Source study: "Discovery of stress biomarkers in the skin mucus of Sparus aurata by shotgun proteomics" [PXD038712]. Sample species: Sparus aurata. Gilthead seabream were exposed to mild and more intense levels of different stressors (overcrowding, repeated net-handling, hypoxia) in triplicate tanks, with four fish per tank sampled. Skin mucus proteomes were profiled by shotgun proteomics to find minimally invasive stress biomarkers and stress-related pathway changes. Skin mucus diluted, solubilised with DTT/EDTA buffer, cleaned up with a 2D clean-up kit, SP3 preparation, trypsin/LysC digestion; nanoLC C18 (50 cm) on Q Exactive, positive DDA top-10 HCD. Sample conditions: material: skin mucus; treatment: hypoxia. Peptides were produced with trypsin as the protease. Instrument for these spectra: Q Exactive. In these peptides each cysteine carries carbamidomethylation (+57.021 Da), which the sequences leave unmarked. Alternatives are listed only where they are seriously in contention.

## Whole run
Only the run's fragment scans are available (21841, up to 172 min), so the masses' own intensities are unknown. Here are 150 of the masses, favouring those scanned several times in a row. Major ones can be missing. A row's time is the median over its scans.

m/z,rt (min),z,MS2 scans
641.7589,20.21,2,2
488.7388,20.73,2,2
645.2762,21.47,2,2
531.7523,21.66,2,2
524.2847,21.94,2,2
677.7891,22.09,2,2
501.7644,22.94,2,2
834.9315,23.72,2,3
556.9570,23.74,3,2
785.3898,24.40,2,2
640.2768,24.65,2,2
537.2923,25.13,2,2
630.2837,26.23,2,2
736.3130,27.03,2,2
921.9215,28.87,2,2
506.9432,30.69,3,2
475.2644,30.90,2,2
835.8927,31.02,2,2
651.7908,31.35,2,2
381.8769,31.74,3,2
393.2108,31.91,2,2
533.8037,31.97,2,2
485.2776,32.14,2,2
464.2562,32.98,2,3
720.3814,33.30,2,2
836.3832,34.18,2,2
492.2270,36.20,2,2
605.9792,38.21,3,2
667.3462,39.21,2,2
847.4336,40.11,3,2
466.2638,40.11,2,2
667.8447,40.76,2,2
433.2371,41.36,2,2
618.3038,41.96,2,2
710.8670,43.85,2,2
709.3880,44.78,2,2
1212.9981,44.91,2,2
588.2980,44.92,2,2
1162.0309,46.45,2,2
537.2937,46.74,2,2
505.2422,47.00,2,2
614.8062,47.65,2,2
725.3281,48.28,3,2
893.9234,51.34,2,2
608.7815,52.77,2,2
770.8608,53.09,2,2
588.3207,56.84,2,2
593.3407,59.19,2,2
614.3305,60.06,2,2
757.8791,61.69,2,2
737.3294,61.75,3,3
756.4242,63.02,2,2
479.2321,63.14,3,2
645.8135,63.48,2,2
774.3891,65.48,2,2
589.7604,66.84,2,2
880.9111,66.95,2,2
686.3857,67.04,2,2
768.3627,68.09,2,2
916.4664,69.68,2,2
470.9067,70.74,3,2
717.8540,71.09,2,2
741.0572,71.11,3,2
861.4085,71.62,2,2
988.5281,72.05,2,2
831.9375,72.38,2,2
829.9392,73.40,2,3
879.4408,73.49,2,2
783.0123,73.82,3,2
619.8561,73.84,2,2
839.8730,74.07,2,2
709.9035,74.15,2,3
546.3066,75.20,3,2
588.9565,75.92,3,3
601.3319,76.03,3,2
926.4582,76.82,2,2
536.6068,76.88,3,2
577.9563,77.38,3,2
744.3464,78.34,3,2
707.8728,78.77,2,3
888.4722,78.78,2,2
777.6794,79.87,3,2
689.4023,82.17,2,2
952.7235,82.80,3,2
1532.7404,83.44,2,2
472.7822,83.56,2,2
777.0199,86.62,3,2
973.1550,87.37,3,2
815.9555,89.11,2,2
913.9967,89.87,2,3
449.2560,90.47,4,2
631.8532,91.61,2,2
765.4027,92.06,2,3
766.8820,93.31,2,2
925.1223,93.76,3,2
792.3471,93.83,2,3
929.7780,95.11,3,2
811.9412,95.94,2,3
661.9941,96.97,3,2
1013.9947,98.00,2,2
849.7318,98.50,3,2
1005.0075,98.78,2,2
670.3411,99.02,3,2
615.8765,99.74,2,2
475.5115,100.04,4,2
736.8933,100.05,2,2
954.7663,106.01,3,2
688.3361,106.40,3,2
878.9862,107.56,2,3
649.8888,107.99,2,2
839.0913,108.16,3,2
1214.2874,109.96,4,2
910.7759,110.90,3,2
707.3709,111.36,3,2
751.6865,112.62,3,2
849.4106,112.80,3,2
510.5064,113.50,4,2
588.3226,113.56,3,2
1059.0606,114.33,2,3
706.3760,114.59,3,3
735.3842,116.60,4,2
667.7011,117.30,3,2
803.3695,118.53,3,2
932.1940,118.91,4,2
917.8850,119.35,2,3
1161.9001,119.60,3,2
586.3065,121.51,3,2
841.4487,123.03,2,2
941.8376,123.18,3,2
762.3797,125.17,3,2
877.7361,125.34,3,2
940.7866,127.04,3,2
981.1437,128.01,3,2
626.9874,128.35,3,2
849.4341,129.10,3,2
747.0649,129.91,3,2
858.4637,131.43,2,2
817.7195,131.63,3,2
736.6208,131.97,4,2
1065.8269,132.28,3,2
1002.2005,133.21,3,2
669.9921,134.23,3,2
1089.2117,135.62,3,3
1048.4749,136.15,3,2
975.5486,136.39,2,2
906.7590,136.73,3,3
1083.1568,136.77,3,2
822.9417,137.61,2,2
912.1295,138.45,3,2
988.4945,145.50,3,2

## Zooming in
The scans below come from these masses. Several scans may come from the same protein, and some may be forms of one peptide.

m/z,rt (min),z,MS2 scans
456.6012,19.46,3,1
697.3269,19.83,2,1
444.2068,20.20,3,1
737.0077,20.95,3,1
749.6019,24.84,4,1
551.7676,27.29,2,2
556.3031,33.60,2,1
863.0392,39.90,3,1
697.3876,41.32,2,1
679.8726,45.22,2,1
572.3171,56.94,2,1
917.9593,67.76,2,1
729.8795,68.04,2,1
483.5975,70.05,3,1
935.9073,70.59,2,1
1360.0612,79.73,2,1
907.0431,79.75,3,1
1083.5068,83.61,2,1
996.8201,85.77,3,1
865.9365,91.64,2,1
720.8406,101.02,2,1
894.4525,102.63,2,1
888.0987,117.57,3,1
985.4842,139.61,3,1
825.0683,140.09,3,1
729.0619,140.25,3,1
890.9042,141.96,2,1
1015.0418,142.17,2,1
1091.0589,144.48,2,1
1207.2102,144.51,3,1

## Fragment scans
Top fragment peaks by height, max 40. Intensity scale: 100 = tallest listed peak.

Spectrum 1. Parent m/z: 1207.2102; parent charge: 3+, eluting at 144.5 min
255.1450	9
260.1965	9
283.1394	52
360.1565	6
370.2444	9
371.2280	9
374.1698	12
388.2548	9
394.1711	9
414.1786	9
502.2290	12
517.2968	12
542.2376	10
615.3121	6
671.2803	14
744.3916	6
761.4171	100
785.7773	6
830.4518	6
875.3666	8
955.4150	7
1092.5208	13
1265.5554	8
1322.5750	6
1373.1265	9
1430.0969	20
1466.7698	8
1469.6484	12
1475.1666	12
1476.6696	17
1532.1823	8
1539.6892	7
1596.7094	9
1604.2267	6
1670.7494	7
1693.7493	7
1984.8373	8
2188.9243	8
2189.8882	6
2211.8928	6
Matched peaks: 260.1965 -> y2 +LK; 388.2548 -> y3 +Q; 517.2968 -> y4 +E; 761.4171 -> y6 +PF; 1092.5208 -> y9 +ESD; 1322.5750 -> y11 +DD; 1469.6484 -> y12 +F; 1373.1265 -> y23 2+; 1475.1666 -> y25 2+ +GF; 1539.6892 -> y26 2+ +E; 283.1394 -> b3 +PGQ; 414.1786 -> b4 +M; 542.2376 -> b5 +Q; 671.2803 -> b6 +E; 875.3666 -> b8 +GF; 955.4150 -> b17 2+; 1430.0969 -> b25 2+; 370.2444 -> y3-H2O; 371.2280 -> y3-NH3; 744.3916 -> y6-NH3; 1693.7493 -> y14-NH3; 255.1450 -> a3; 360.1565 -> internal-DPF; 374.1698 -> internal-PFE; 502.2290 -> internal-PFEQ; 615.3121 -> internal-PFEQL
Candidate sequences: {"PGQMQEGFGCAITNRFDQLFDDESDPFEQLK": "90%"}
Protein: SERPINE1 mRNA binding protein 1a (SERBP1, A0A671W122)

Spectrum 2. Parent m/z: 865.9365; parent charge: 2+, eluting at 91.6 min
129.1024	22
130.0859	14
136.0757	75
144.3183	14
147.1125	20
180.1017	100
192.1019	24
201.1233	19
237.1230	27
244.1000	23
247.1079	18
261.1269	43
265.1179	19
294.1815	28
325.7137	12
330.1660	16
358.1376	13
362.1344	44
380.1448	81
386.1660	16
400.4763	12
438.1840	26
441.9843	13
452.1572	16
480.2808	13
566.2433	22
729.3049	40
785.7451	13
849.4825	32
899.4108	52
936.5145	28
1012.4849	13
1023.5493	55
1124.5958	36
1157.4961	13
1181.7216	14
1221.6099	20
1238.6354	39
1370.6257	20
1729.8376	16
Matched peaks: 147.1125 -> y1 +K; 294.1815 -> y2 +F; 480.2808 -> y4 +SV; 849.4825 -> y8; 936.5145 -> y9 +S; 1023.5493 -> y10 +S; 1124.5958 -> y11 +T; 1238.6354 -> y12 +N; 265.1179 -> b2 +YT; 380.1448 -> b3 +D; 129.1024 -> y1-H2O; 130.0859 -> y1-NH3; 1221.6099 -> y12-NH3; 247.1079 -> b2-H2O; 362.1344 -> b3-H2O; 237.1230 -> a2; 330.1660 -> internal-TDL; 136.0757 -> imm. Y
Candidate sequences: {"YTDLNTSSGAIQSVFK": "99%"}
Protein: Mixed lineage kinase domain like pseudokinase (MLKL, A0A671U353)

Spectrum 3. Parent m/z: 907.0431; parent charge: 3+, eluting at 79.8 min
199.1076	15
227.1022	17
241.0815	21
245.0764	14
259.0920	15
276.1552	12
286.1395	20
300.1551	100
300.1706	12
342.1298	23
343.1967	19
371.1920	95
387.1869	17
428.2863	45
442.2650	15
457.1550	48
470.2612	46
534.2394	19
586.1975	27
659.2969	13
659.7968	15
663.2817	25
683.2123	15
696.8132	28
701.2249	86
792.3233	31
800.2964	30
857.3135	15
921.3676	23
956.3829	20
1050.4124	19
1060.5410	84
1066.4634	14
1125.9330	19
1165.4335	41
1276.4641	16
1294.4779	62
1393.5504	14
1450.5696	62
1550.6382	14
Matched peaks: 276.1552 -> y2 +EK; 534.2394 -> y4 +EE; 663.2817 -> y5 +E; 792.3233 -> y6 +E; 921.3676 -> y7 +E; 1050.4124 -> y8 +E; 1165.4335 -> y9 +D; 1294.4779 -> y10 +E; 1393.5504 -> y11 +V; 1450.5696 -> y12 +G; 300.1551 -> b3 +ADL; 371.1920 -> b4 +A; 470.2612 -> b5 +V; 387.1869 -> y3-H2O; 1276.4641 -> y10-H2O; 343.1967 -> a4; 442.2650 -> a5; 199.1076 -> internal-PE-CO; 227.1022 -> internal-PE; 241.0815 -> internal-EE-H2O; 245.0764 -> internal-ED; 259.0920 -> internal-EE; 286.1395 -> internal-GVE; 342.1298 -> internal-PED; 457.1550 -> internal-PEDD; 586.1975 -> internal-PEDDE; 701.2249 -> internal-PEDDED
Candidate sequences: {"ADLAVPEDDEDVGVEDEEEEEEEK": "99%"}
Protein: Caveolae associated protein 2a (CAVIN2, A0A671W2Q9)

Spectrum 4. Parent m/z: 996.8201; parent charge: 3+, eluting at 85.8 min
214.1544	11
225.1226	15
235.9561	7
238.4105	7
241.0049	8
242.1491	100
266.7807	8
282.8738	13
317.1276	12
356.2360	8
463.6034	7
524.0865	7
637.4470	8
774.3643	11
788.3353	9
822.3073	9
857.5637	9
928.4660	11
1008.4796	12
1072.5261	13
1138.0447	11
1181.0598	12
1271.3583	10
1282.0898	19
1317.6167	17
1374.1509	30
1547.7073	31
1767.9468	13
Matched peaks: 928.4660 -> y8; 1072.5261 -> y10 +GS; 774.3643 -> y14 2+; 1181.0598 -> y22 2+; 1282.0898 -> y24 2+ +SD; 1317.6167 -> y25 2+ +A; 1374.1509 -> y26 2+ +I; 242.1491 -> b2 +IQ; 225.1226 -> b2-NH3; 214.1544 -> a2
Candidate sequences: {"IQIASDSGGMLDRPCTLTGSPENIEQAK": "90%"}
Protein: Far upstream element (FUSE) binding protein 3 (FUBP3, A0A671YPZ9)

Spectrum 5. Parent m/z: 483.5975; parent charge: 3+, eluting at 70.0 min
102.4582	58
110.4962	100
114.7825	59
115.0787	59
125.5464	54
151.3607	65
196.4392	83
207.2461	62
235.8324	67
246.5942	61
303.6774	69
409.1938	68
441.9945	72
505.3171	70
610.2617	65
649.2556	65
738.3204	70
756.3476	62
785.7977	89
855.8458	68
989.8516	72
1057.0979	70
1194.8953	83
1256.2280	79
Matched peaks: none
Candidate sequences: unknown

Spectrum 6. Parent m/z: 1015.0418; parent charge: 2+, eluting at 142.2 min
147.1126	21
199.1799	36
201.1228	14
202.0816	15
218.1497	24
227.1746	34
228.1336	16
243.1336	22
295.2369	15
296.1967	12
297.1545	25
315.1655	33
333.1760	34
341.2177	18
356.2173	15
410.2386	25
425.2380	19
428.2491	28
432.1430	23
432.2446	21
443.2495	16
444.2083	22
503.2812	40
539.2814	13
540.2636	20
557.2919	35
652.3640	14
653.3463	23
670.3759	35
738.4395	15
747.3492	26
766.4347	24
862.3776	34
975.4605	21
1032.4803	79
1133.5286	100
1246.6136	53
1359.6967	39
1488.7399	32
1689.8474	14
Matched peaks: 147.1126 -> y1 +K; 218.1497 -> y2 +A; 333.1760 -> y3 +D; 432.2446 -> y4 +V; 503.2812 -> y5 +A; 747.3492 -> y7 +ED; 862.3776 -> y8 +D; 975.4605 -> y9 +L; 1032.4803 -> y10 +G; 1133.5286 -> y11 +T; 1246.6136 -> y12 +L; 1359.6967 -> y13 +L; 1488.7399 -> y14 +E; 227.1746 -> b2 +IL; 341.2177 -> b3 +N; 428.2491 -> b4 +S; 670.3759 -> b6 +LE; 201.1228 -> y2-NH3; 315.1655 -> y3-H2O; 410.2386 -> b4-H2O; 652.3640 -> b6-H2O; 653.3463 -> b6-NH3; 766.4347 -> b7-NH3; 199.1799 -> a2; 202.0816 -> internal-NS; 228.1336 -> internal-LN; 243.1336 -> internal-LE; 356.2173 -> internal-LEL; 443.2495 -> internal-SLEL; 444.2083 -> internal-NSLE
Candidate sequences: {"ILNSLELLTGLDEDAVDAK": "99%"}
Protein: Periplakin (PPL, A0A671V0I1)

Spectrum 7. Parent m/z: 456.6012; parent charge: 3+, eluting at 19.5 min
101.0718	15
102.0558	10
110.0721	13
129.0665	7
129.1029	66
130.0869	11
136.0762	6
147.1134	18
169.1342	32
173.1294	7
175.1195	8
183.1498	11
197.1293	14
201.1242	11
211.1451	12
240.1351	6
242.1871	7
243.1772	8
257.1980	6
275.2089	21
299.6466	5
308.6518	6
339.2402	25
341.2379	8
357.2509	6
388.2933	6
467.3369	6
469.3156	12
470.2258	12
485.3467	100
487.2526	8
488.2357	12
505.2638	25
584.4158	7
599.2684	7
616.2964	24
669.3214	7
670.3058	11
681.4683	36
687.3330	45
Matched peaks: 147.1134 -> y1 +K; 275.2089 -> y2 +K; 388.2933 -> y3 +L; 485.3467 -> y4 +P; 243.1772 -> y4 2+; 584.4158 -> y5 +V; 681.4683 -> y6 +P; 341.2379 -> y6 2+; 488.2357 -> b4; 616.2964 -> b5 +Q; 308.6518 -> b5 2+; 687.3330 -> b6 +A; 129.1029 -> y1-H2O; 130.0869 -> y1-NH3; 257.1980 -> y2-H2O; 467.3369 -> y4-H2O; 240.1351 -> b2-H2O; 470.2258 -> b4-H2O; 599.2684 -> b5-NH3; 299.6466 -> b5-H2O 2+; 669.3214 -> b6-H2O; 670.3058 -> b6-NH3; 169.1342 -> internal-PV-CO; 183.1498 -> internal-PL-CO; 197.1293 -> internal-PV; 211.1451 -> internal-PL; 242.1871 -> internal-LK; 339.2402 -> internal-PLK; 101.0718 -> imm. Q; 102.0558 -> imm. E
Candidate sequences: {"KEETQAPVPLKK": "99%"}
Protein: SERPINE1 mRNA binding protein 1a (SERBP1, A0A671W122)

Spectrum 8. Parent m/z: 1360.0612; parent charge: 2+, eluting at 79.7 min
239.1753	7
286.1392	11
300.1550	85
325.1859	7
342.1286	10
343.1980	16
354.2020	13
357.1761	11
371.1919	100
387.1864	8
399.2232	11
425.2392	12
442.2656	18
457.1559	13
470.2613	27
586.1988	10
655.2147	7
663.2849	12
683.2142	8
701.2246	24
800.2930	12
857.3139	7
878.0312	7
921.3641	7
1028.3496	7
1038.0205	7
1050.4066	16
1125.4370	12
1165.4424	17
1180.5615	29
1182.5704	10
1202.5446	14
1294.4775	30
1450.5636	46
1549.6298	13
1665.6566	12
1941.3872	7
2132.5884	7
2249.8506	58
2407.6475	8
Same neutral mass as scan 3, at another charge and at about the same time. Shared peaks include scan 3's b4, b5, y5, y7, y8, y9, y10 and y12.
Matched peaks: 663.2849 -> y5; 921.3641 -> y7 +EE; 1050.4066 -> y8 +E; 1165.4424 -> y9 +D; 1294.4775 -> y10 +E; 1450.5636 -> y12 +GV; 1549.6298 -> y13 +V; 2249.8506 -> y19; 1125.4370 -> y19 2+; 300.1550 -> b3 +ADL; 371.1919 -> b4 +A; 470.2613 -> b5 +V; 387.1864 -> y3-H2O; 343.1980 -> a4; 442.2656 -> a5; 286.1392 -> internal-GVE; 342.1286 -> internal-PED; 399.2232 -> internal-DLAV; 457.1559 -> internal-PEDD; 586.1988 -> internal-PEDDE; 701.2246 -> internal-PEDDED
Candidate sequences: {"ADLAVPEDDEDVGVEDEEEEEEEK": "90%"}
Protein: Caveolae associated protein 2a (CAVIN2, A0A671W2Q9)

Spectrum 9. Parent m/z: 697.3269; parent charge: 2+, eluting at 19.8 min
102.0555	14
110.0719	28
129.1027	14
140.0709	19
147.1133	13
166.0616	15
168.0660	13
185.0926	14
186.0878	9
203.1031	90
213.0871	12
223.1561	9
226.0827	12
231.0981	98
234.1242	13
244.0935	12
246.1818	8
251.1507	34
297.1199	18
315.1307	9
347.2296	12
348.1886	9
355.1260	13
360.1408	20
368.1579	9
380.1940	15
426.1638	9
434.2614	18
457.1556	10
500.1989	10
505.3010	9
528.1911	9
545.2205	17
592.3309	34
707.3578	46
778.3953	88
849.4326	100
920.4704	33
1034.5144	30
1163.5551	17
Matched peaks: 147.1133 -> y1 +K; 246.1818 -> y2 +V; 347.2296 -> y3 +T; 434.2614 -> y4 +S; 505.3010 -> y5 +A; 592.3309 -> y6 +S; 707.3578 -> y7 +D; 778.3953 -> y8 +A; 849.4326 -> y9 +A; 920.4704 -> y10 +A; 1034.5144 -> y11 +N; 1163.5551 -> y12 +E; 231.0981 -> b2 +TE; 360.1408 -> b3 +E; 545.2205 -> b5 +NA; 129.1027 -> y1-H2O; 213.0871 -> b2-H2O; 457.1556 -> b4-NH3; 528.1911 -> b5-NH3; 203.1031 -> a2; 186.0878 -> internal-NA; 226.0827 -> internal-EN-H2O; 244.0935 -> internal-EN; 297.1199 -> internal-ENA-H2O; 315.1307 -> internal-ENA; 102.0555 -> imm. E
Candidate sequences: {"TEENAAADSASTVK": "99%"}
Protein: Scaffold attachment factor B (safb, A0A671VNI5)

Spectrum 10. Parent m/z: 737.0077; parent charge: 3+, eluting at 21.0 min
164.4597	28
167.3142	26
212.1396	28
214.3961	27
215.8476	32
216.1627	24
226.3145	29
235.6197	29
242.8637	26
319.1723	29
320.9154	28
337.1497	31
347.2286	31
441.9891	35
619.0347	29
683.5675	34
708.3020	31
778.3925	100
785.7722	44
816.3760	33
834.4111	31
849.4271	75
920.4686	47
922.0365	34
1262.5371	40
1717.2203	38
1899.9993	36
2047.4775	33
Against scan 9, the neutral mass is about 815.36 Da heavier. The peaks in common include scan 9's y3, y8, y9 and y10.
Matched peaks: 347.2286 -> y3 +TVK; 778.3925 -> y8; 849.4271 -> y9 +A; 920.4686 -> y10 +A; 816.3760 -> b7
Candidate sequences: {"KGEEDEKTEENAAADSASTVK": "90%"}
Protein: Scaffold attachment factor B (safb, A0A671VNI5)

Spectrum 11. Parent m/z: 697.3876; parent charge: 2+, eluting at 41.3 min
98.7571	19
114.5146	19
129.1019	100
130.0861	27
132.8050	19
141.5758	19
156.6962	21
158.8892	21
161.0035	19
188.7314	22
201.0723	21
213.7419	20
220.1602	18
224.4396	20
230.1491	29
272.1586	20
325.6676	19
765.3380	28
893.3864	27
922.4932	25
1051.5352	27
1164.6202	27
Matched peaks: 922.4932 -> y8; 1051.5352 -> y9 +E; 1164.6202 -> y10 +I; 230.1491 -> b2 +TK; 129.1019 -> y1-H2O; 130.0861 -> y1-NH3
Candidate sequences: {"TKIEAFQTQISK": "90%"}
Protein: Proteasome activator complex subunit 1 (PSME1, A0A671VJZ2)

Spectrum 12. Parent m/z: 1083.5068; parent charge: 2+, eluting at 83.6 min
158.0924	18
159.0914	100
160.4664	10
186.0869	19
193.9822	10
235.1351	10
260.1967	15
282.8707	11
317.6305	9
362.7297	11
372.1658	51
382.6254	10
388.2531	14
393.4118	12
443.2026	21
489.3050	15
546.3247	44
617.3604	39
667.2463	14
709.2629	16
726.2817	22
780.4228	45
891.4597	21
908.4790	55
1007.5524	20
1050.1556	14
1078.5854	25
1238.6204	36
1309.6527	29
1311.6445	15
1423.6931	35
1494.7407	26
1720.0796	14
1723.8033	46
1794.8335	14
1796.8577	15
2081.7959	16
Matched peaks: 260.1967 -> y2 +LK; 388.2531 -> y4 +GA; 489.3050 -> y5 +T; 546.3247 -> y6 +G; 617.3604 -> y7 +A; 780.4228 -> y8 +Y; 908.4790 -> y9 +Q; 1007.5524 -> y10 +V; 1078.5854 -> y11 +A; 1238.6204 -> y12 +C; 1309.6527 -> y13 +A; 1423.6931 -> y14 +N; 1494.7407 -> y15 +A; 1723.8033 -> y17 +DN; 1794.8335 -> y18 +A; 186.0869 -> b2 +NA; 372.1658 -> b3 +W; 443.2026 -> b4 +A; 891.4597 -> y9-NH3; 726.2817 -> b7-NH3; 158.0924 -> a2; 159.0914 -> imm. W
Candidate sequences: {"NAWADNANACAVQYAGTGALK": "99%"}
Protein: SAC1 like phosphatidylinositide phosphatase a (SACM1L, A0A671VH13)

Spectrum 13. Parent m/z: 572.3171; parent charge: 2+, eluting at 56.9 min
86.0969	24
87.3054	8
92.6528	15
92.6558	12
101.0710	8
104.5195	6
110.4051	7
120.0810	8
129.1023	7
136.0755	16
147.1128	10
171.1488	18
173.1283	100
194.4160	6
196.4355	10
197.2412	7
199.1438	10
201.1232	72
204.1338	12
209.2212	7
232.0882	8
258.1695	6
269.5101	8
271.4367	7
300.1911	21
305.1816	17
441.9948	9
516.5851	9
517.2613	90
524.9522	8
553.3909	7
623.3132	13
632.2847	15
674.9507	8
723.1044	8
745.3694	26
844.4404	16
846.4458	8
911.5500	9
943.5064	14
Matched peaks: 147.1128 -> y1 +K; 204.1338 -> y2 +G; 305.1816 -> y3 +T; 517.2613 -> y5 +PD; 632.2847 -> y6 +D; 745.3694 -> y7 +I; 844.4404 -> y8 +V; 943.5064 -> y9 +V; 201.1232 -> b2 +SI; 300.1911 -> b3 +V; 129.1023 -> y1-H2O; 173.1283 -> a2; 171.1488 -> internal-VV-CO; 199.1438 -> internal-VV; 86.0969 -> imm. L/I
Candidate sequences: {"SIVVIDPDTGK": "99%"}
Protein: Periplakin (PPL, A0A671V0I1)

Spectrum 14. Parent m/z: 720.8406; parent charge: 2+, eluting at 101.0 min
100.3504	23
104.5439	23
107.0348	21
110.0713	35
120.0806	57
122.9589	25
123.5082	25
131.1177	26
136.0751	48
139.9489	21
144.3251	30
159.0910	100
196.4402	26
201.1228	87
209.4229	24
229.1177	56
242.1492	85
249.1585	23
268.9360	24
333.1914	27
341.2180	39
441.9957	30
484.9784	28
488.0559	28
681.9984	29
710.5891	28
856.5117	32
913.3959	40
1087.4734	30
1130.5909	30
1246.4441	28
Matched peaks: 333.1914 -> y2 +WK; 913.3959 -> y7; 229.1177 -> b2 +EV; 201.1228 -> a2; 136.0751 -> imm. Y; 159.0910 -> imm. W
Candidate sequences: {"EVWLSNDTYWK": "90%"}
Protein: Oxysterol-binding protein (LOC115575913, A0A671TYZ2)

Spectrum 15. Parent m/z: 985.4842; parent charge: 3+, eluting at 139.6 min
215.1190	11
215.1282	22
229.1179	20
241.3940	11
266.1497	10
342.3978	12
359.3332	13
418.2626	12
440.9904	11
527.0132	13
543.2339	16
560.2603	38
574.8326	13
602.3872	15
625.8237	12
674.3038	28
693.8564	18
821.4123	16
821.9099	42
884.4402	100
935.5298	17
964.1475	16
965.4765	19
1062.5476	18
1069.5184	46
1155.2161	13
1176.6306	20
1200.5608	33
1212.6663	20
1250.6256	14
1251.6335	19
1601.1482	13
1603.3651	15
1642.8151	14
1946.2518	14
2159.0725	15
Matched peaks: 560.2603 -> y4; 674.3038 -> y5 +N; 884.4402 -> y7 +PI; 1069.5184 -> y9 +GQ; 1200.5608 -> y10 +M; 935.5298 -> b9; 1250.6256 -> b12 +AED; 625.8237 -> b12 2+; 821.4123 -> b15 2+ +YLD; 543.2339 -> y4-NH3; 229.1179 -> internal-ID; 1251.6335 -> b12 iso1
Candidate sequences: {"PIDRGPSVLAEDYLDIMGQPINPQCR": "90%"}
Protein: Vacuolar proton pump subunit B (atp6v1ba, A0A671UXZ1)

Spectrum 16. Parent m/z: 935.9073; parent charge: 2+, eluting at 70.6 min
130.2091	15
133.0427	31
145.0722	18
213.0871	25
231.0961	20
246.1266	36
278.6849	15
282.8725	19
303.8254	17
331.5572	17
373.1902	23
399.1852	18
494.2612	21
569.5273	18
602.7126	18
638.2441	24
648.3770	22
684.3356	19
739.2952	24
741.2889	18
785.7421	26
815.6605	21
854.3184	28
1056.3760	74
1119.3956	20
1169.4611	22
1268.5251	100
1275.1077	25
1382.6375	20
Matched peaks: 638.2441 -> y5; 739.2952 -> y6 +T; 854.3184 -> y7 +D; 1056.3760 -> y9 +SD; 1169.4611 -> y10 +L; 1268.5251 -> y11 +V; 231.0961 -> b2 +ET; 213.0871 -> b2-H2O; 684.3356 -> b6-H2O; 373.1902 -> internal-VCI; 133.0427 -> imm. C(cam)
Candidate sequences: {"ETVCIVLSDDTCSDEK": "90%"}
Protein: Transitional endoplasmic reticulum ATPase (VCP, A0A671VWG5)

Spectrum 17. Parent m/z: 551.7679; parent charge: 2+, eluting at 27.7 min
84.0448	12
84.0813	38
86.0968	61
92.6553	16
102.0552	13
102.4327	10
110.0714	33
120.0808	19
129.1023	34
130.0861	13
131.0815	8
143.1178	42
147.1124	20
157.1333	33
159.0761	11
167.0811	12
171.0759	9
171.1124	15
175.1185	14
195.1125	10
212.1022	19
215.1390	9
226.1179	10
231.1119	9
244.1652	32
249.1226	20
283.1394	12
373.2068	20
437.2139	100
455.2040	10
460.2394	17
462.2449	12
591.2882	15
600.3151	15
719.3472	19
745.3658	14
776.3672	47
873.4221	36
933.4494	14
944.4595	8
Matched peaks: 175.1185 -> y1 +R; 462.2449 -> y3 +TW; 591.2882 -> y4 +E; 719.3472 -> y5 +Q; 776.3672 -> y6 +G; 873.4221 -> y7 +P; 437.2139 -> y7 2+; 944.4595 -> y8 +A; 159.0761 -> b2 +AS; 212.1022 -> b3-H2O; 131.0815 -> a2; 226.1179 -> internal-APG; 283.1394 -> internal-PGQ; 84.0448 -> imm. E-H2O; 102.0552 -> imm. E
Candidate sequences: {"ASAPGQETWR": "99%"}
Protein: Periplakin (PPL, A0A671V0I1)

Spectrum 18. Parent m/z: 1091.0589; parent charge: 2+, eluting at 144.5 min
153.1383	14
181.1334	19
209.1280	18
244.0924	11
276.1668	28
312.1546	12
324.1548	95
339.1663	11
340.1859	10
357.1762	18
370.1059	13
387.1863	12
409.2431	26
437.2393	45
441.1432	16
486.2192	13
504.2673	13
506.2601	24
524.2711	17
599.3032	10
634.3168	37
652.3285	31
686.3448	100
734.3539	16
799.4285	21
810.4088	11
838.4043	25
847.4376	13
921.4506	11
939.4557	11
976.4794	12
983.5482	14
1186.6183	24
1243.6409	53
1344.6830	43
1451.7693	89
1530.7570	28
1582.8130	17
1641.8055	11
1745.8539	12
Matched peaks: 276.1668 -> y2 +TR; 686.3448 -> y6; 799.4285 -> y7 +L; 983.5482 -> y9 +AI; 1451.7693 -> y13; 1582.8130 -> y14 +M; 357.1762 -> b3 +ELN; 486.2192 -> b4 +E; 599.3032 -> b5 +L; 339.1663 -> b3-H2O; 340.1859 -> internal-PEL; 409.2431 -> internal-LPPT
Candidate sequences: {"ELNELMPELEAILPPTDTR": "90%"}
Protein: Oxysterol-binding protein (LOC115575913, A0A671TYZ2)

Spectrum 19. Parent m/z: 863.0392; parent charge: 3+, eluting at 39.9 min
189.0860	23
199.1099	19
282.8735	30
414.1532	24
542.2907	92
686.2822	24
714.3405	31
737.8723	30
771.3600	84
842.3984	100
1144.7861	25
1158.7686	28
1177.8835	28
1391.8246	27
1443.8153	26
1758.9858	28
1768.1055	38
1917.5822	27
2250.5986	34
Matched peaks: none
Candidate sequences: unassigned

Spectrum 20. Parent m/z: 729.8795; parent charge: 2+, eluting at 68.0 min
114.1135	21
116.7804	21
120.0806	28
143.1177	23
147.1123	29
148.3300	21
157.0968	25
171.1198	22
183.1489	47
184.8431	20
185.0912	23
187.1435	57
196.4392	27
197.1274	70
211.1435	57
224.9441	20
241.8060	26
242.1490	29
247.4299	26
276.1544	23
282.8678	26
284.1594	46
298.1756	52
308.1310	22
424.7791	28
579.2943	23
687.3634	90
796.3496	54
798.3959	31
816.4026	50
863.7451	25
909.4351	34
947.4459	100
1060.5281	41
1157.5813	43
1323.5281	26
Matched peaks: 147.1123 -> y1 +K; 276.1544 -> y2 +E; 687.3634 -> y6; 816.4026 -> y7 +E; 947.4459 -> y8 +M; 1060.5281 -> y9 +L; 1157.5813 -> y10 +P; 579.2943 -> y10 2+; 798.3959 -> y7-H2O; 197.1274 -> b2-H2O; 284.1594 -> b3-H2O; 187.1435 -> a2; 157.0968 -> internal-SP-CO; 183.1489 -> internal-PL-CO; 185.0912 -> internal-SP; 211.1435 -> internal-PL; 298.1756 -> internal-SPL
Candidate sequences: {"ITSPLMEPNSIEK": "99%"}
Protein: Proteasome subunit alpha type (PSMA5, A0A2R2YUM3)

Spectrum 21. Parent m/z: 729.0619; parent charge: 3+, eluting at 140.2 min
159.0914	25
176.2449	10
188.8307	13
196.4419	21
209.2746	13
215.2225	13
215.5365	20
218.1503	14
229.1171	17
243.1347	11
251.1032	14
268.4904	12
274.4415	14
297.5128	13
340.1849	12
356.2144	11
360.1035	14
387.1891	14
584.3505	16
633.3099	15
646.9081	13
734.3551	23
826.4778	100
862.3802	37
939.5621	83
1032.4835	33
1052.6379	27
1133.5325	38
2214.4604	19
Compared with scan 6, the neutral mass is about 156.09 Da heavier. Shared peaks include that scan's y2, y8, y10 and y11. Moved by the same mass: scan 6's b4 to 584.3505 (b5 here), b6 to 826.4778 (b7 here).
Matched peaks: 218.1503 -> y2 +AK; 862.3802 -> y8; 1032.4835 -> y10 +GL; 1133.5325 -> y11 +T; 584.3505 -> b5; 826.4778 -> b7 +LE; 939.5621 -> b8 +L; 1052.6379 -> b9 +L; 229.1171 -> internal-LD; 243.1347 -> internal-LE; 360.1035 -> internal-DED; 387.1891 -> internal-TGLD
Candidate sequences: {"RILNSLELLTGLDEDAVDAK": "90%"}
Protein: Periplakin (PPL, A0A671V0I1)

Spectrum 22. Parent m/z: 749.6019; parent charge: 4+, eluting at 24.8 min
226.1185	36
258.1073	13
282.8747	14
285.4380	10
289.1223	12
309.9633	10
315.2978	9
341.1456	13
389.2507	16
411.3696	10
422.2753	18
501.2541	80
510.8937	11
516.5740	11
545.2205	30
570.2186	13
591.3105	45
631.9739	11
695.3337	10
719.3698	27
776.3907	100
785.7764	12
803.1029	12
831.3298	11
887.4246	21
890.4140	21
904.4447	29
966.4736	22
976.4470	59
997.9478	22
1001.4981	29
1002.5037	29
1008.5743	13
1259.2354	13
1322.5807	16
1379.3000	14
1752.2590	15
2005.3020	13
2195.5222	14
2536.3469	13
Matched peaks: 389.2507 -> y3 +TIR; 591.3105 -> y5 +SD; 719.3698 -> y6 +Q; 776.3907 -> y7 +G; 904.4447 -> y8 +Q; 1001.4981 -> y9 +P; 501.2541 -> y9 2+; 258.1073 -> b3 +AAD; 545.2205 -> b6 +TGE; 997.9478 -> b19 2+; 887.4246 -> y8-NH3; 341.1456 -> b4-H2O; 226.1185 -> internal-PQ; 422.2753 -> internal-KPPV; 570.2186 -> internal-PQDND; 1002.5037 -> y9 iso1
Candidate sequences: {"AADTGEKPPVKPQDNDDSEPQGQSDTIR": "90%"}
Protein: Vasodilator-stimulated phosphoprotein (vaspb, A0A671V2Q8)

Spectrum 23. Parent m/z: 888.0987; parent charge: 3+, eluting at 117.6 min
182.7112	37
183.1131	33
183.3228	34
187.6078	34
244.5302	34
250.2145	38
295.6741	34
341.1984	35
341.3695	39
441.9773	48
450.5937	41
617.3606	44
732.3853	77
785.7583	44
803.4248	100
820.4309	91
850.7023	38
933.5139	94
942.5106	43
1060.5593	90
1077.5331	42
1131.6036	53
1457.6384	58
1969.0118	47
Matched peaks: 617.3606 -> y6; 732.3853 -> y7 +D; 803.4248 -> y8 +A; 1060.5593 -> y11 +GSL; 1131.6036 -> y12 +A; 820.4309 -> b7; 933.5139 -> b8 +I
Candidate sequences: {"VIQVHDQIFCCMAGSLADAQAVTK": "90%"}
Protein: proteasome endopeptidase complex (psmb12, A0A671XGN4)

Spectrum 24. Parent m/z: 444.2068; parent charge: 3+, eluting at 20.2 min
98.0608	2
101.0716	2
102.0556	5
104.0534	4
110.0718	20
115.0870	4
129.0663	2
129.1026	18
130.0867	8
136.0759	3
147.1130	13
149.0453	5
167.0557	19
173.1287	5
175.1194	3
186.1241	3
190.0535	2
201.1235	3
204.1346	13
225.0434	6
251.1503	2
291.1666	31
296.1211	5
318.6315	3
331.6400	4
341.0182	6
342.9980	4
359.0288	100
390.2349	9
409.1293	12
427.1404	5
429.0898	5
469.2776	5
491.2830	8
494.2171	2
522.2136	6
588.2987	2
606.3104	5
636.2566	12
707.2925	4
Matched peaks: 147.1130 -> y1 +K; 204.1346 -> y2 +G; 291.1666 -> y3 +S; 390.2349 -> y4 +V; 491.2830 -> y5 +T; 606.3104 -> y6 +D; 427.1404 -> b3 +ECH; 129.1026 -> y1-H2O; 130.0867 -> y1-NH3; 186.1241 -> y2-H2O; 588.2987 -> y6-H2O; 409.1293 -> b3-H2O; 522.2136 -> b4-H2O; 636.2566 -> b5-H2O; 318.6315 -> b5-H2O 2+; 707.2925 -> b6-H2O; 102.0556 -> a1; 173.1287 -> internal-TV-CO; 201.1235 -> internal-TV; 251.1503 -> internal-HL; 110.0718 -> imm. H
Candidate sequences: {"ECHLNADTVSGK": "99%"}
Protein: AP complex subunit beta (AP2B1, A0A671WDN0)

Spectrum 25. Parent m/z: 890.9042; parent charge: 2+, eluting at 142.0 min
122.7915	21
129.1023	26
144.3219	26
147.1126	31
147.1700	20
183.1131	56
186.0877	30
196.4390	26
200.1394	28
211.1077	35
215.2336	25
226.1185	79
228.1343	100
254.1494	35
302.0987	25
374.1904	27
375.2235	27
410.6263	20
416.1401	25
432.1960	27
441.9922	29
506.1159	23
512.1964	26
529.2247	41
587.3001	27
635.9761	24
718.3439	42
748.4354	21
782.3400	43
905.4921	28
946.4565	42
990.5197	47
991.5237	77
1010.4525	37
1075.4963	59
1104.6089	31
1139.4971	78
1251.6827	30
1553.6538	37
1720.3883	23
Matched peaks: 147.1126 -> y1 +K; 375.2235 -> y3 +LD; 782.3400 -> y6 +MEM[Oxidation]; 1010.4525 -> y8 +EV; 1139.4971 -> y9 +E; 228.1343 -> b2 +IN; 529.2247 -> b5 +ADD; 129.1023 -> y1-H2O; 587.3001 -> y5-CH4SO; 718.3439 -> y6-CH4SO; 946.4565 -> y8-CH4SO; 1075.4963 -> y9-CH4SO; 211.1077 -> b2-NH3; 512.1964 -> b5-NH3; 200.1394 -> a2; 302.0987 -> internal-ADD; 416.1401 -> internal-NADD
Candidate sequences: {"INADDIEEVMEM[Oxidation]LDK": "65%", "INADDIEEVM[Oxidation]EMLDK": "35%"}
Protein: Protein S100-A5-like (s100w, A0A671WB74)

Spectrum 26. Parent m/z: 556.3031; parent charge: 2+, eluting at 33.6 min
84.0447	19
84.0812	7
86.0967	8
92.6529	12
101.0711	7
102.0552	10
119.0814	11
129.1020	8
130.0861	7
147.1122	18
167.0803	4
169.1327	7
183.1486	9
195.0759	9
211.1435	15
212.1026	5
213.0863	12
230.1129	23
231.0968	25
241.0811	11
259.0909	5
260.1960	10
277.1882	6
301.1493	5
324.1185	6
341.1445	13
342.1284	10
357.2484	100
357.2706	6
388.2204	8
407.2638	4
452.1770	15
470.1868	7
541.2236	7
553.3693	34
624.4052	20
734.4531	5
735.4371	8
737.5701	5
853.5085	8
Matched peaks: 147.1122 -> y1 +K; 260.1960 -> y2 +L; 357.2484 -> y3 +P; 553.3693 -> y5 +PV; 277.1882 -> y5 2+; 624.4052 -> y6 +A; 853.5085 -> y8 +TQ; 259.0909 -> b2 +EE; 129.1020 -> y1-H2O; 130.0861 -> y1-NH3; 735.4371 -> y7-NH3; 241.0811 -> b2-H2O; 342.1284 -> b3-H2O; 470.1868 -> b4-H2O; 541.2236 -> b5-H2O; 102.0552 -> a1; 231.0968 -> a2; 183.1486 -> internal-PL-CO; 211.1435 -> internal-PL; 212.1026 -> internal-TQ-H2O; 230.1129 -> internal-TQ; 301.1493 -> internal-TQA; 407.2638 -> internal-PVPL; 84.0447 -> imm. E-H2O; 84.0812 -> imm. K-NH3; 86.0967 -> imm. L/I; 101.0711 -> imm. Q
Candidate sequences: {"EETQAPVPLK": "99%"}
Protein: SERPINE1 mRNA binding protein 1a (SERBP1, A0A671W122)

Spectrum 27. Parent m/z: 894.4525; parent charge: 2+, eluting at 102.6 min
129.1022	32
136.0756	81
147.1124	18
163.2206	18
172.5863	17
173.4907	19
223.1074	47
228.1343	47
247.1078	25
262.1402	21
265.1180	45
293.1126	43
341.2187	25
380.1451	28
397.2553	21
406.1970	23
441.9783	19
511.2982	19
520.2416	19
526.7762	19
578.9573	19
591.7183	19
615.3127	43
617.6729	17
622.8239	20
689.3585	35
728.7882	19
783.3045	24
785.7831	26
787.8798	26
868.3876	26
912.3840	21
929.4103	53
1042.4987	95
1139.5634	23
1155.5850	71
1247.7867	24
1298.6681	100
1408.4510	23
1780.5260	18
Matched peaks: 147.1124 -> y1 +K; 397.2553 -> y3 +HL; 511.2982 -> y4 +N; 929.4103 -> y7 +CEE; 1042.4987 -> y8 +I; 1155.5850 -> y9 +L; 293.1126 -> b2 +EY; 406.1970 -> b3 +L; 520.2416 -> b4 +N; 129.1022 -> y1-H2O; 912.3840 -> y7-NH3; 615.3127 -> b5-H2O; 265.1180 -> a2; 228.1343 -> internal-LN; 341.2187 -> internal-LNL; 136.0756 -> imm. Y
Candidate sequences: {"EYLNLLICEENHLK": "99%"}
Protein: Periplakin (PPL, A0A671V0I1)

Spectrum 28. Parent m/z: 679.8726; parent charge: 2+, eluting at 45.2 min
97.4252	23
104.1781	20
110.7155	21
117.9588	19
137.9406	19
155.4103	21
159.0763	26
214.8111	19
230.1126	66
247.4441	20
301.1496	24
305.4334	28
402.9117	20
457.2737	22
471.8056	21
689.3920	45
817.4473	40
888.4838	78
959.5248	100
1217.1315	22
Matched peaks: 689.3920 -> y6; 817.4473 -> y7 +Q; 888.4838 -> y8 +A; 959.5248 -> y9 +A; 159.0763 -> b2 +TG; 230.1126 -> b3 +A; 301.1496 -> b4 +A
Candidate sequences: {"TGAAVAAQSSILNR": "99%"}
Protein: Sulfide:quinone oxidoreductase, mitochondrial (SQOR, A0A671WFM4)

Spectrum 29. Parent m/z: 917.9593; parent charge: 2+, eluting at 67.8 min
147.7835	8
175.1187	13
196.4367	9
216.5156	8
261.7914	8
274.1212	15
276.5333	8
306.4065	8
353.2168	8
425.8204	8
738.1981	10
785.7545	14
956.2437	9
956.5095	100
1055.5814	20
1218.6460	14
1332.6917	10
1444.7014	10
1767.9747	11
Matched peaks: 175.1187 -> y1 +R; 956.5095 -> y8; 1055.5814 -> y9 +V; 1218.6460 -> y10 +Y; 1332.6917 -> y11 +N; 274.1212 -> b2 +IC
Candidate sequences: {"ICQTNYVPTQQDVLR": "90%"}
Protein: a variant or close relative of Adenylate cyclase-inhibiting G alpha protein (LOC115586757, A0A671XR47)

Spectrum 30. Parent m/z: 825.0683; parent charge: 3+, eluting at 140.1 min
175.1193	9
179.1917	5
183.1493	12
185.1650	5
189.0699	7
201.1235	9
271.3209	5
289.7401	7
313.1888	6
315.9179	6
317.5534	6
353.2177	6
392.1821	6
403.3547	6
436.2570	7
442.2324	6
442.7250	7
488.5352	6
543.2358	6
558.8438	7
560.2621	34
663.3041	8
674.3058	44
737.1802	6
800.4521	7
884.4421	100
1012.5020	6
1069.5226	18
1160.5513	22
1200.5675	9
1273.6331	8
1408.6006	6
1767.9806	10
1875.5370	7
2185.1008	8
Compared with scan 15, the neutral mass is about 481.25 Da lighter. The peaks in common include that scan's y4, y5, y7, y9 and y10.
Matched peaks: 175.1193 -> y1 +R; 560.2621 -> y4 +PQC; 674.3058 -> y5 +N; 884.4421 -> y7 +PI; 442.7250 -> y7 2+; 1012.5020 -> y8 +Q; 1069.5226 -> y9 +G; 1200.5675 -> y10 +M; 1160.5513 -> b11; 1273.6331 -> b12 +I; 543.2358 -> y4-NH3; 436.2570 -> b5-H2O; 189.0699 -> internal-MG; 392.1821 -> internal-DYL
Candidate sequences: {"GPSVLAEDYLDIMGQPINPQCR": "90%"}
Protein: Vacuolar proton pump subunit B (atp6v1ba, A0A671UXZ1)

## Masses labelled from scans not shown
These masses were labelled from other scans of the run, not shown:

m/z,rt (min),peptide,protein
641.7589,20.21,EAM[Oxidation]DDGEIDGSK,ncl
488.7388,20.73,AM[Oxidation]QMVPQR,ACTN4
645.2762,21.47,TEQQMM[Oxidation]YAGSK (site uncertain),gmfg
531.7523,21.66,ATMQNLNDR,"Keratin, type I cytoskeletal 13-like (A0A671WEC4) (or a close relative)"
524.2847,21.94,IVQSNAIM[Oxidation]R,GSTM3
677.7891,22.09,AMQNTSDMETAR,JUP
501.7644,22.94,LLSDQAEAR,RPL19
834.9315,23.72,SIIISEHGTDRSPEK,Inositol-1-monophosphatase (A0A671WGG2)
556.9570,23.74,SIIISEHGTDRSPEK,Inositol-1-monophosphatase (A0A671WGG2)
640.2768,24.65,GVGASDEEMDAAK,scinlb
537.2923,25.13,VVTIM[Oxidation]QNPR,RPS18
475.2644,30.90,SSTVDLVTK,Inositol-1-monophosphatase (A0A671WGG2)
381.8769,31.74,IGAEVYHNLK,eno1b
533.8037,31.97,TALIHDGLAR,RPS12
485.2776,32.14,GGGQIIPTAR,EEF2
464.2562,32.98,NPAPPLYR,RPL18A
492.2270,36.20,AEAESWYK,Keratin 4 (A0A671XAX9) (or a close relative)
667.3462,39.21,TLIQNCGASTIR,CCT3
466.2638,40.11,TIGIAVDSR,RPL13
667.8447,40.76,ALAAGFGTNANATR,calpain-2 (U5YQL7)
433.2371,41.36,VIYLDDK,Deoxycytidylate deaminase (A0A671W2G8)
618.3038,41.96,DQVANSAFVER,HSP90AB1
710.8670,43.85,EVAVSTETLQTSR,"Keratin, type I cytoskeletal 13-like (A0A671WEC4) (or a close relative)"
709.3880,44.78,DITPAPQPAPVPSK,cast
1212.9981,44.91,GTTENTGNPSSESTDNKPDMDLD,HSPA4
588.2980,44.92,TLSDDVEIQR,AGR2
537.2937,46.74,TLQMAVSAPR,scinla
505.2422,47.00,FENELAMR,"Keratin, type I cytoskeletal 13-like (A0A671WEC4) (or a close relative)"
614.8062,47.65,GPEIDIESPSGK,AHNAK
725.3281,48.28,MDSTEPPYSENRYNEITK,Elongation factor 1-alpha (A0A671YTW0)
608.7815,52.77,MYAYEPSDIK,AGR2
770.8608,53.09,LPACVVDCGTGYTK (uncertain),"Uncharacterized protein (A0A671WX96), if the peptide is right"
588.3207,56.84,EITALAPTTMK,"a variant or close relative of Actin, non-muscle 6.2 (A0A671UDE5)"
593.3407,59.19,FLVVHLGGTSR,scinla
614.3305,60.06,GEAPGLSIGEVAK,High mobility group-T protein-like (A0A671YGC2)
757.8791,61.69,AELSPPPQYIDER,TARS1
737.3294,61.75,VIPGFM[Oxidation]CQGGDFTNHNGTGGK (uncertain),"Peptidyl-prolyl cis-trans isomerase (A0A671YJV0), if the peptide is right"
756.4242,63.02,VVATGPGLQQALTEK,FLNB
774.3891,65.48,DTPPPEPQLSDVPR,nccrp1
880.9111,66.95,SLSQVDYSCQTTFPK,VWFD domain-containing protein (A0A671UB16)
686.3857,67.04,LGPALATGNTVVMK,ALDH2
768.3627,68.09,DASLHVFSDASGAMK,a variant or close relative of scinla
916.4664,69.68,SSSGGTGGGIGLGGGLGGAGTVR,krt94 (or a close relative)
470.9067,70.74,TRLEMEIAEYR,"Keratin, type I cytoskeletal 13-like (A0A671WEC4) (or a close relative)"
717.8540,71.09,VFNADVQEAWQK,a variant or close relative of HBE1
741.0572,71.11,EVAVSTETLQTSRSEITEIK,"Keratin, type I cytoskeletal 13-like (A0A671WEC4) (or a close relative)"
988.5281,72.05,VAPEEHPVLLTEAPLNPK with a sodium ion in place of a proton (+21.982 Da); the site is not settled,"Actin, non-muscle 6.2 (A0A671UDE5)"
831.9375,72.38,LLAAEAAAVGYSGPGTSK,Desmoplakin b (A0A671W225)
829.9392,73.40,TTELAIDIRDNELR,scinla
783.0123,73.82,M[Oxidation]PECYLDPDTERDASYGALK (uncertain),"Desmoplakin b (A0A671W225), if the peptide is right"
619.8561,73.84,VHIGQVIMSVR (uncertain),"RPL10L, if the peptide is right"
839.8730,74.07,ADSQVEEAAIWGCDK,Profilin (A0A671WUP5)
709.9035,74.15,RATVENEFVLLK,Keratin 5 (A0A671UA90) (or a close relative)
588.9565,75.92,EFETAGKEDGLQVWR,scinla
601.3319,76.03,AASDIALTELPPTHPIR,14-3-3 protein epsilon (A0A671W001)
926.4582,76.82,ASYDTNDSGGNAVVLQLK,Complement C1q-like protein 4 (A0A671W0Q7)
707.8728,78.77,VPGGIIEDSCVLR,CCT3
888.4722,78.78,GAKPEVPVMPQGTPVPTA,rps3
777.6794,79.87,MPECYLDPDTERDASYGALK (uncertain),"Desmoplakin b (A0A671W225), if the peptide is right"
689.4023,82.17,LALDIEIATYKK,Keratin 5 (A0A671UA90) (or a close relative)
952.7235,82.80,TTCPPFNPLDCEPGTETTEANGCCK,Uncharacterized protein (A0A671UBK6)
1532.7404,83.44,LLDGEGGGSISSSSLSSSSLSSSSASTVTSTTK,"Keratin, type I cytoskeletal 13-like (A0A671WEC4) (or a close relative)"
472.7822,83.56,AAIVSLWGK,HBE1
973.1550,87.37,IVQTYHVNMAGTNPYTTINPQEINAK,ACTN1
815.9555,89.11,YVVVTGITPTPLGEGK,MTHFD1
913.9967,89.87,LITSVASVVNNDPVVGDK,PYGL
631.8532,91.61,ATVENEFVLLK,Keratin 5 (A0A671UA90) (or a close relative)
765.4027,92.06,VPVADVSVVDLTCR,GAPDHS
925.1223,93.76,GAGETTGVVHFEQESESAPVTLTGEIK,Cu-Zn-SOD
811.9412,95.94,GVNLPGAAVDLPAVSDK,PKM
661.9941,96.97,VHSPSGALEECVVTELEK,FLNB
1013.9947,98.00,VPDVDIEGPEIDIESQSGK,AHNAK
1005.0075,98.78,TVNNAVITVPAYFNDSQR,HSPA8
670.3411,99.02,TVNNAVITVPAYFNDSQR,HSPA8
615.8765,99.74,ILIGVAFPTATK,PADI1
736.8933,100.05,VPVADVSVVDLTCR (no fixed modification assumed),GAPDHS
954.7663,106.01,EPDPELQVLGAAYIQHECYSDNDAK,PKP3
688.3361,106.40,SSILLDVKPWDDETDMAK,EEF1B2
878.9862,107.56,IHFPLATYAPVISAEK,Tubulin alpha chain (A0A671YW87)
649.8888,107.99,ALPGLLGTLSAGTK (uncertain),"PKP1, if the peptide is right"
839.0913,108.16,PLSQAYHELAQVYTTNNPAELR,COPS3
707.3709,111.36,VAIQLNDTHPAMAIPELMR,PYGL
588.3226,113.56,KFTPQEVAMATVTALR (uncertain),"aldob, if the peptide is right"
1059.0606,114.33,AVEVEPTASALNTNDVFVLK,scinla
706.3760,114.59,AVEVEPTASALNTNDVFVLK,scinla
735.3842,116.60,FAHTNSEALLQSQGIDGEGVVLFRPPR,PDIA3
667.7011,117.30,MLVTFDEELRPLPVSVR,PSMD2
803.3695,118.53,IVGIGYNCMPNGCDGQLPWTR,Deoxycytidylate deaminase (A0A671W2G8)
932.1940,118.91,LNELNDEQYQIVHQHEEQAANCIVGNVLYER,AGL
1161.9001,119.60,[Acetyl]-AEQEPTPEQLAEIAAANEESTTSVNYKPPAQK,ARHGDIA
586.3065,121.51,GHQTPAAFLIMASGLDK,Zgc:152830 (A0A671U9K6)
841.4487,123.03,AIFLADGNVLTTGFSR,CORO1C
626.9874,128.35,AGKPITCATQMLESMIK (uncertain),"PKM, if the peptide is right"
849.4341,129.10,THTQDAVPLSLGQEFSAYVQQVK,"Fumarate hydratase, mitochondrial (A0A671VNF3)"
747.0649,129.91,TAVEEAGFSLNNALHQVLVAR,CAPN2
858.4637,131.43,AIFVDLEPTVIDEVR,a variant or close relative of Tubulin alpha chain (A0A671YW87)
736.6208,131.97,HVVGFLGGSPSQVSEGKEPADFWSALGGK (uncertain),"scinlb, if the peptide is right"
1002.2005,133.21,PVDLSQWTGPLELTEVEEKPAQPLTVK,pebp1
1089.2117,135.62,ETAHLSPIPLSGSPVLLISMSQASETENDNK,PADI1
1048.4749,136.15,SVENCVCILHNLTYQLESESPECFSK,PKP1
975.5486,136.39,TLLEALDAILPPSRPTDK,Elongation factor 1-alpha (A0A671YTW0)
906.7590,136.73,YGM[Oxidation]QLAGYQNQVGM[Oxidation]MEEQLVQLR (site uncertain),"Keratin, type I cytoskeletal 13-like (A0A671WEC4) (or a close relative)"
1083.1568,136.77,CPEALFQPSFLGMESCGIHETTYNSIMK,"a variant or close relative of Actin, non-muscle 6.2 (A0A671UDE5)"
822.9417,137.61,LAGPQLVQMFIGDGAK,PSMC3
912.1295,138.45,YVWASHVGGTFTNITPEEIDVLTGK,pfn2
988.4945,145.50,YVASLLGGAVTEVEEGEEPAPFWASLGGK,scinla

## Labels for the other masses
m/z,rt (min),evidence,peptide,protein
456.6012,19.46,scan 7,KEETQAPVPLKK,SERBP1
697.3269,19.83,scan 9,TEENAAADSASTVK,safb
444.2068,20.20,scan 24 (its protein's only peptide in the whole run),ECHLNADTVSGK,AP2B1 (rests on one peptide)
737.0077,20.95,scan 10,KGEEDEKTEENAAADSASTVK,safb
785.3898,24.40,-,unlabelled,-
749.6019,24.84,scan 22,AADTGEKPPVKPQDNDDSEPQGQSDTIR,vaspb
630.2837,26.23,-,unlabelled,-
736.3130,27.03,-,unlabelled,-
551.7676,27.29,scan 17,ASAPGQETWR,PPL
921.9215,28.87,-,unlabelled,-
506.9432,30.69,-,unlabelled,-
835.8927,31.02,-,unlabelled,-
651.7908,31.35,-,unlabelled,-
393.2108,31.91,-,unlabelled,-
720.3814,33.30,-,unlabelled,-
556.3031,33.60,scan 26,EETQAPVPLK,SERBP1
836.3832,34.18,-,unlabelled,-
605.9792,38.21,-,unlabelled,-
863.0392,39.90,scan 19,unlabelled,-
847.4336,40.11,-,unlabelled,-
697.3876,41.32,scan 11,TKIEAFQTQISK,PSME1
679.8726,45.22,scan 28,TGAAVAAQSSILNR,SQOR
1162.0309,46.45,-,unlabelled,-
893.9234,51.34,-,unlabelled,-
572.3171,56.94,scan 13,SIVVIDPDTGK,PPL
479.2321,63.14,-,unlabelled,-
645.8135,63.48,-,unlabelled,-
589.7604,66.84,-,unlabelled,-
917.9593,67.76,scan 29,ICQTNYVPTQQDVLR,a variant or close relative of Adenylate cyclase-inhibiting G alpha protein (A0A671XR47)
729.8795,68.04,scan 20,ITSPLMEPNSIEK,PSMA5
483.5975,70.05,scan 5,unlabelled,-
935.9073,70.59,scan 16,ETVCIVLSDDTCSDEK,VCP
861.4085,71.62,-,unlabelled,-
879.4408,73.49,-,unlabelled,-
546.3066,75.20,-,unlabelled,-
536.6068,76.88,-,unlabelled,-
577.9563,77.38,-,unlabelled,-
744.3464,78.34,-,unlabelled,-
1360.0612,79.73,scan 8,ADLAVPEDDEDVGVEDEEEEEEEK,CAVIN2
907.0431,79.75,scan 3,ADLAVPEDDEDVGVEDEEEEEEEK,CAVIN2
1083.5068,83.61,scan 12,NAWADNANACAVQYAGTGALK,SACM1L
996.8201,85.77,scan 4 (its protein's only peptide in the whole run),IQIASDSGGMLDRPCTLTGSPENIEQAK,FUBP3 (rests on one peptide)
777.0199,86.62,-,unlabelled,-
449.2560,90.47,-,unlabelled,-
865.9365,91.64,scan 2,YTDLNTSSGAIQSVFK,MLKL
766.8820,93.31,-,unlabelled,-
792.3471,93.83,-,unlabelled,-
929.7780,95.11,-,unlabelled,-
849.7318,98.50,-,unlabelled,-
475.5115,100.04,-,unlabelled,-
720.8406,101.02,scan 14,EVWLSNDTYWK,Oxysterol-binding protein (A0A671TYZ2)
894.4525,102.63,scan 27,EYLNLLICEENHLK,PPL
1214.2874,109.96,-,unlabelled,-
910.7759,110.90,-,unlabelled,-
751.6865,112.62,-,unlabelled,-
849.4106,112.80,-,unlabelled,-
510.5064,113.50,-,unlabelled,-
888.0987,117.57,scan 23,VIQVHDQIFCCMAGSLADAQAVTK,psmb12
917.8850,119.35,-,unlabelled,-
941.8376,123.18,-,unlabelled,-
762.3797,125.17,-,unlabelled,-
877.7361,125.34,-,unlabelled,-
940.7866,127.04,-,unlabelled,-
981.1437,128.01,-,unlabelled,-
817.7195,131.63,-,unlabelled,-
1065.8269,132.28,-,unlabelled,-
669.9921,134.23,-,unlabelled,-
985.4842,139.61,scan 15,PIDRGPSVLAEDYLDIMGQPINPQCR,atp6v1ba
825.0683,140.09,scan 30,GPSVLAEDYLDIMGQPINPQCR,atp6v1ba
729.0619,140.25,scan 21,RILNSLELLTGLDEDAVDAK,PPL
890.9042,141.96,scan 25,INADDIEEVMEM[Oxidation]LDK (site uncertain),s100w
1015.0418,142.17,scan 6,ILNSLELLTGLDEDAVDAK,PPL
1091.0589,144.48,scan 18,ELNELMPELEAILPPTDTR,Oxysterol-binding protein (A0A671TYZ2)
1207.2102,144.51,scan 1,PGQMQEGFGCAITNRFDQLFDDESDPFEQLK,SERBP1

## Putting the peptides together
- Scans 1, 7 and 26: 3 peptides of SERPINE1 mRNA binding protein 1a (SERBP1, A0A671W122). These scans cover residues 2-32 and 73-84 of its 406 residues.
- Scans 6, 13, 17, 21 and 27: 5 peptides of Periplakin (PPL, A0A671V0I1). These scans cover residues 70-89, 300-313, 886-895 and 1659-1669 of its 1758 residues.
- Scans 9 and 10: 2 peptides of Scaffold attachment factor B (safb, A0A671VNI5). These scans cover residues 316-336 of its 837 residues.
- Scans 14 and 18: 2 peptides of Oxysterol-binding protein (LOC115575913, A0A671TYZ2). These scans cover residues 796-814 and 870-880 of its 896 residues.
- Scans 15 and 30: 2 peptides of Vacuolar proton pump subunit B (atp6v1ba, A0A671UXZ1). These scans cover residues 129-154 of its 503 residues.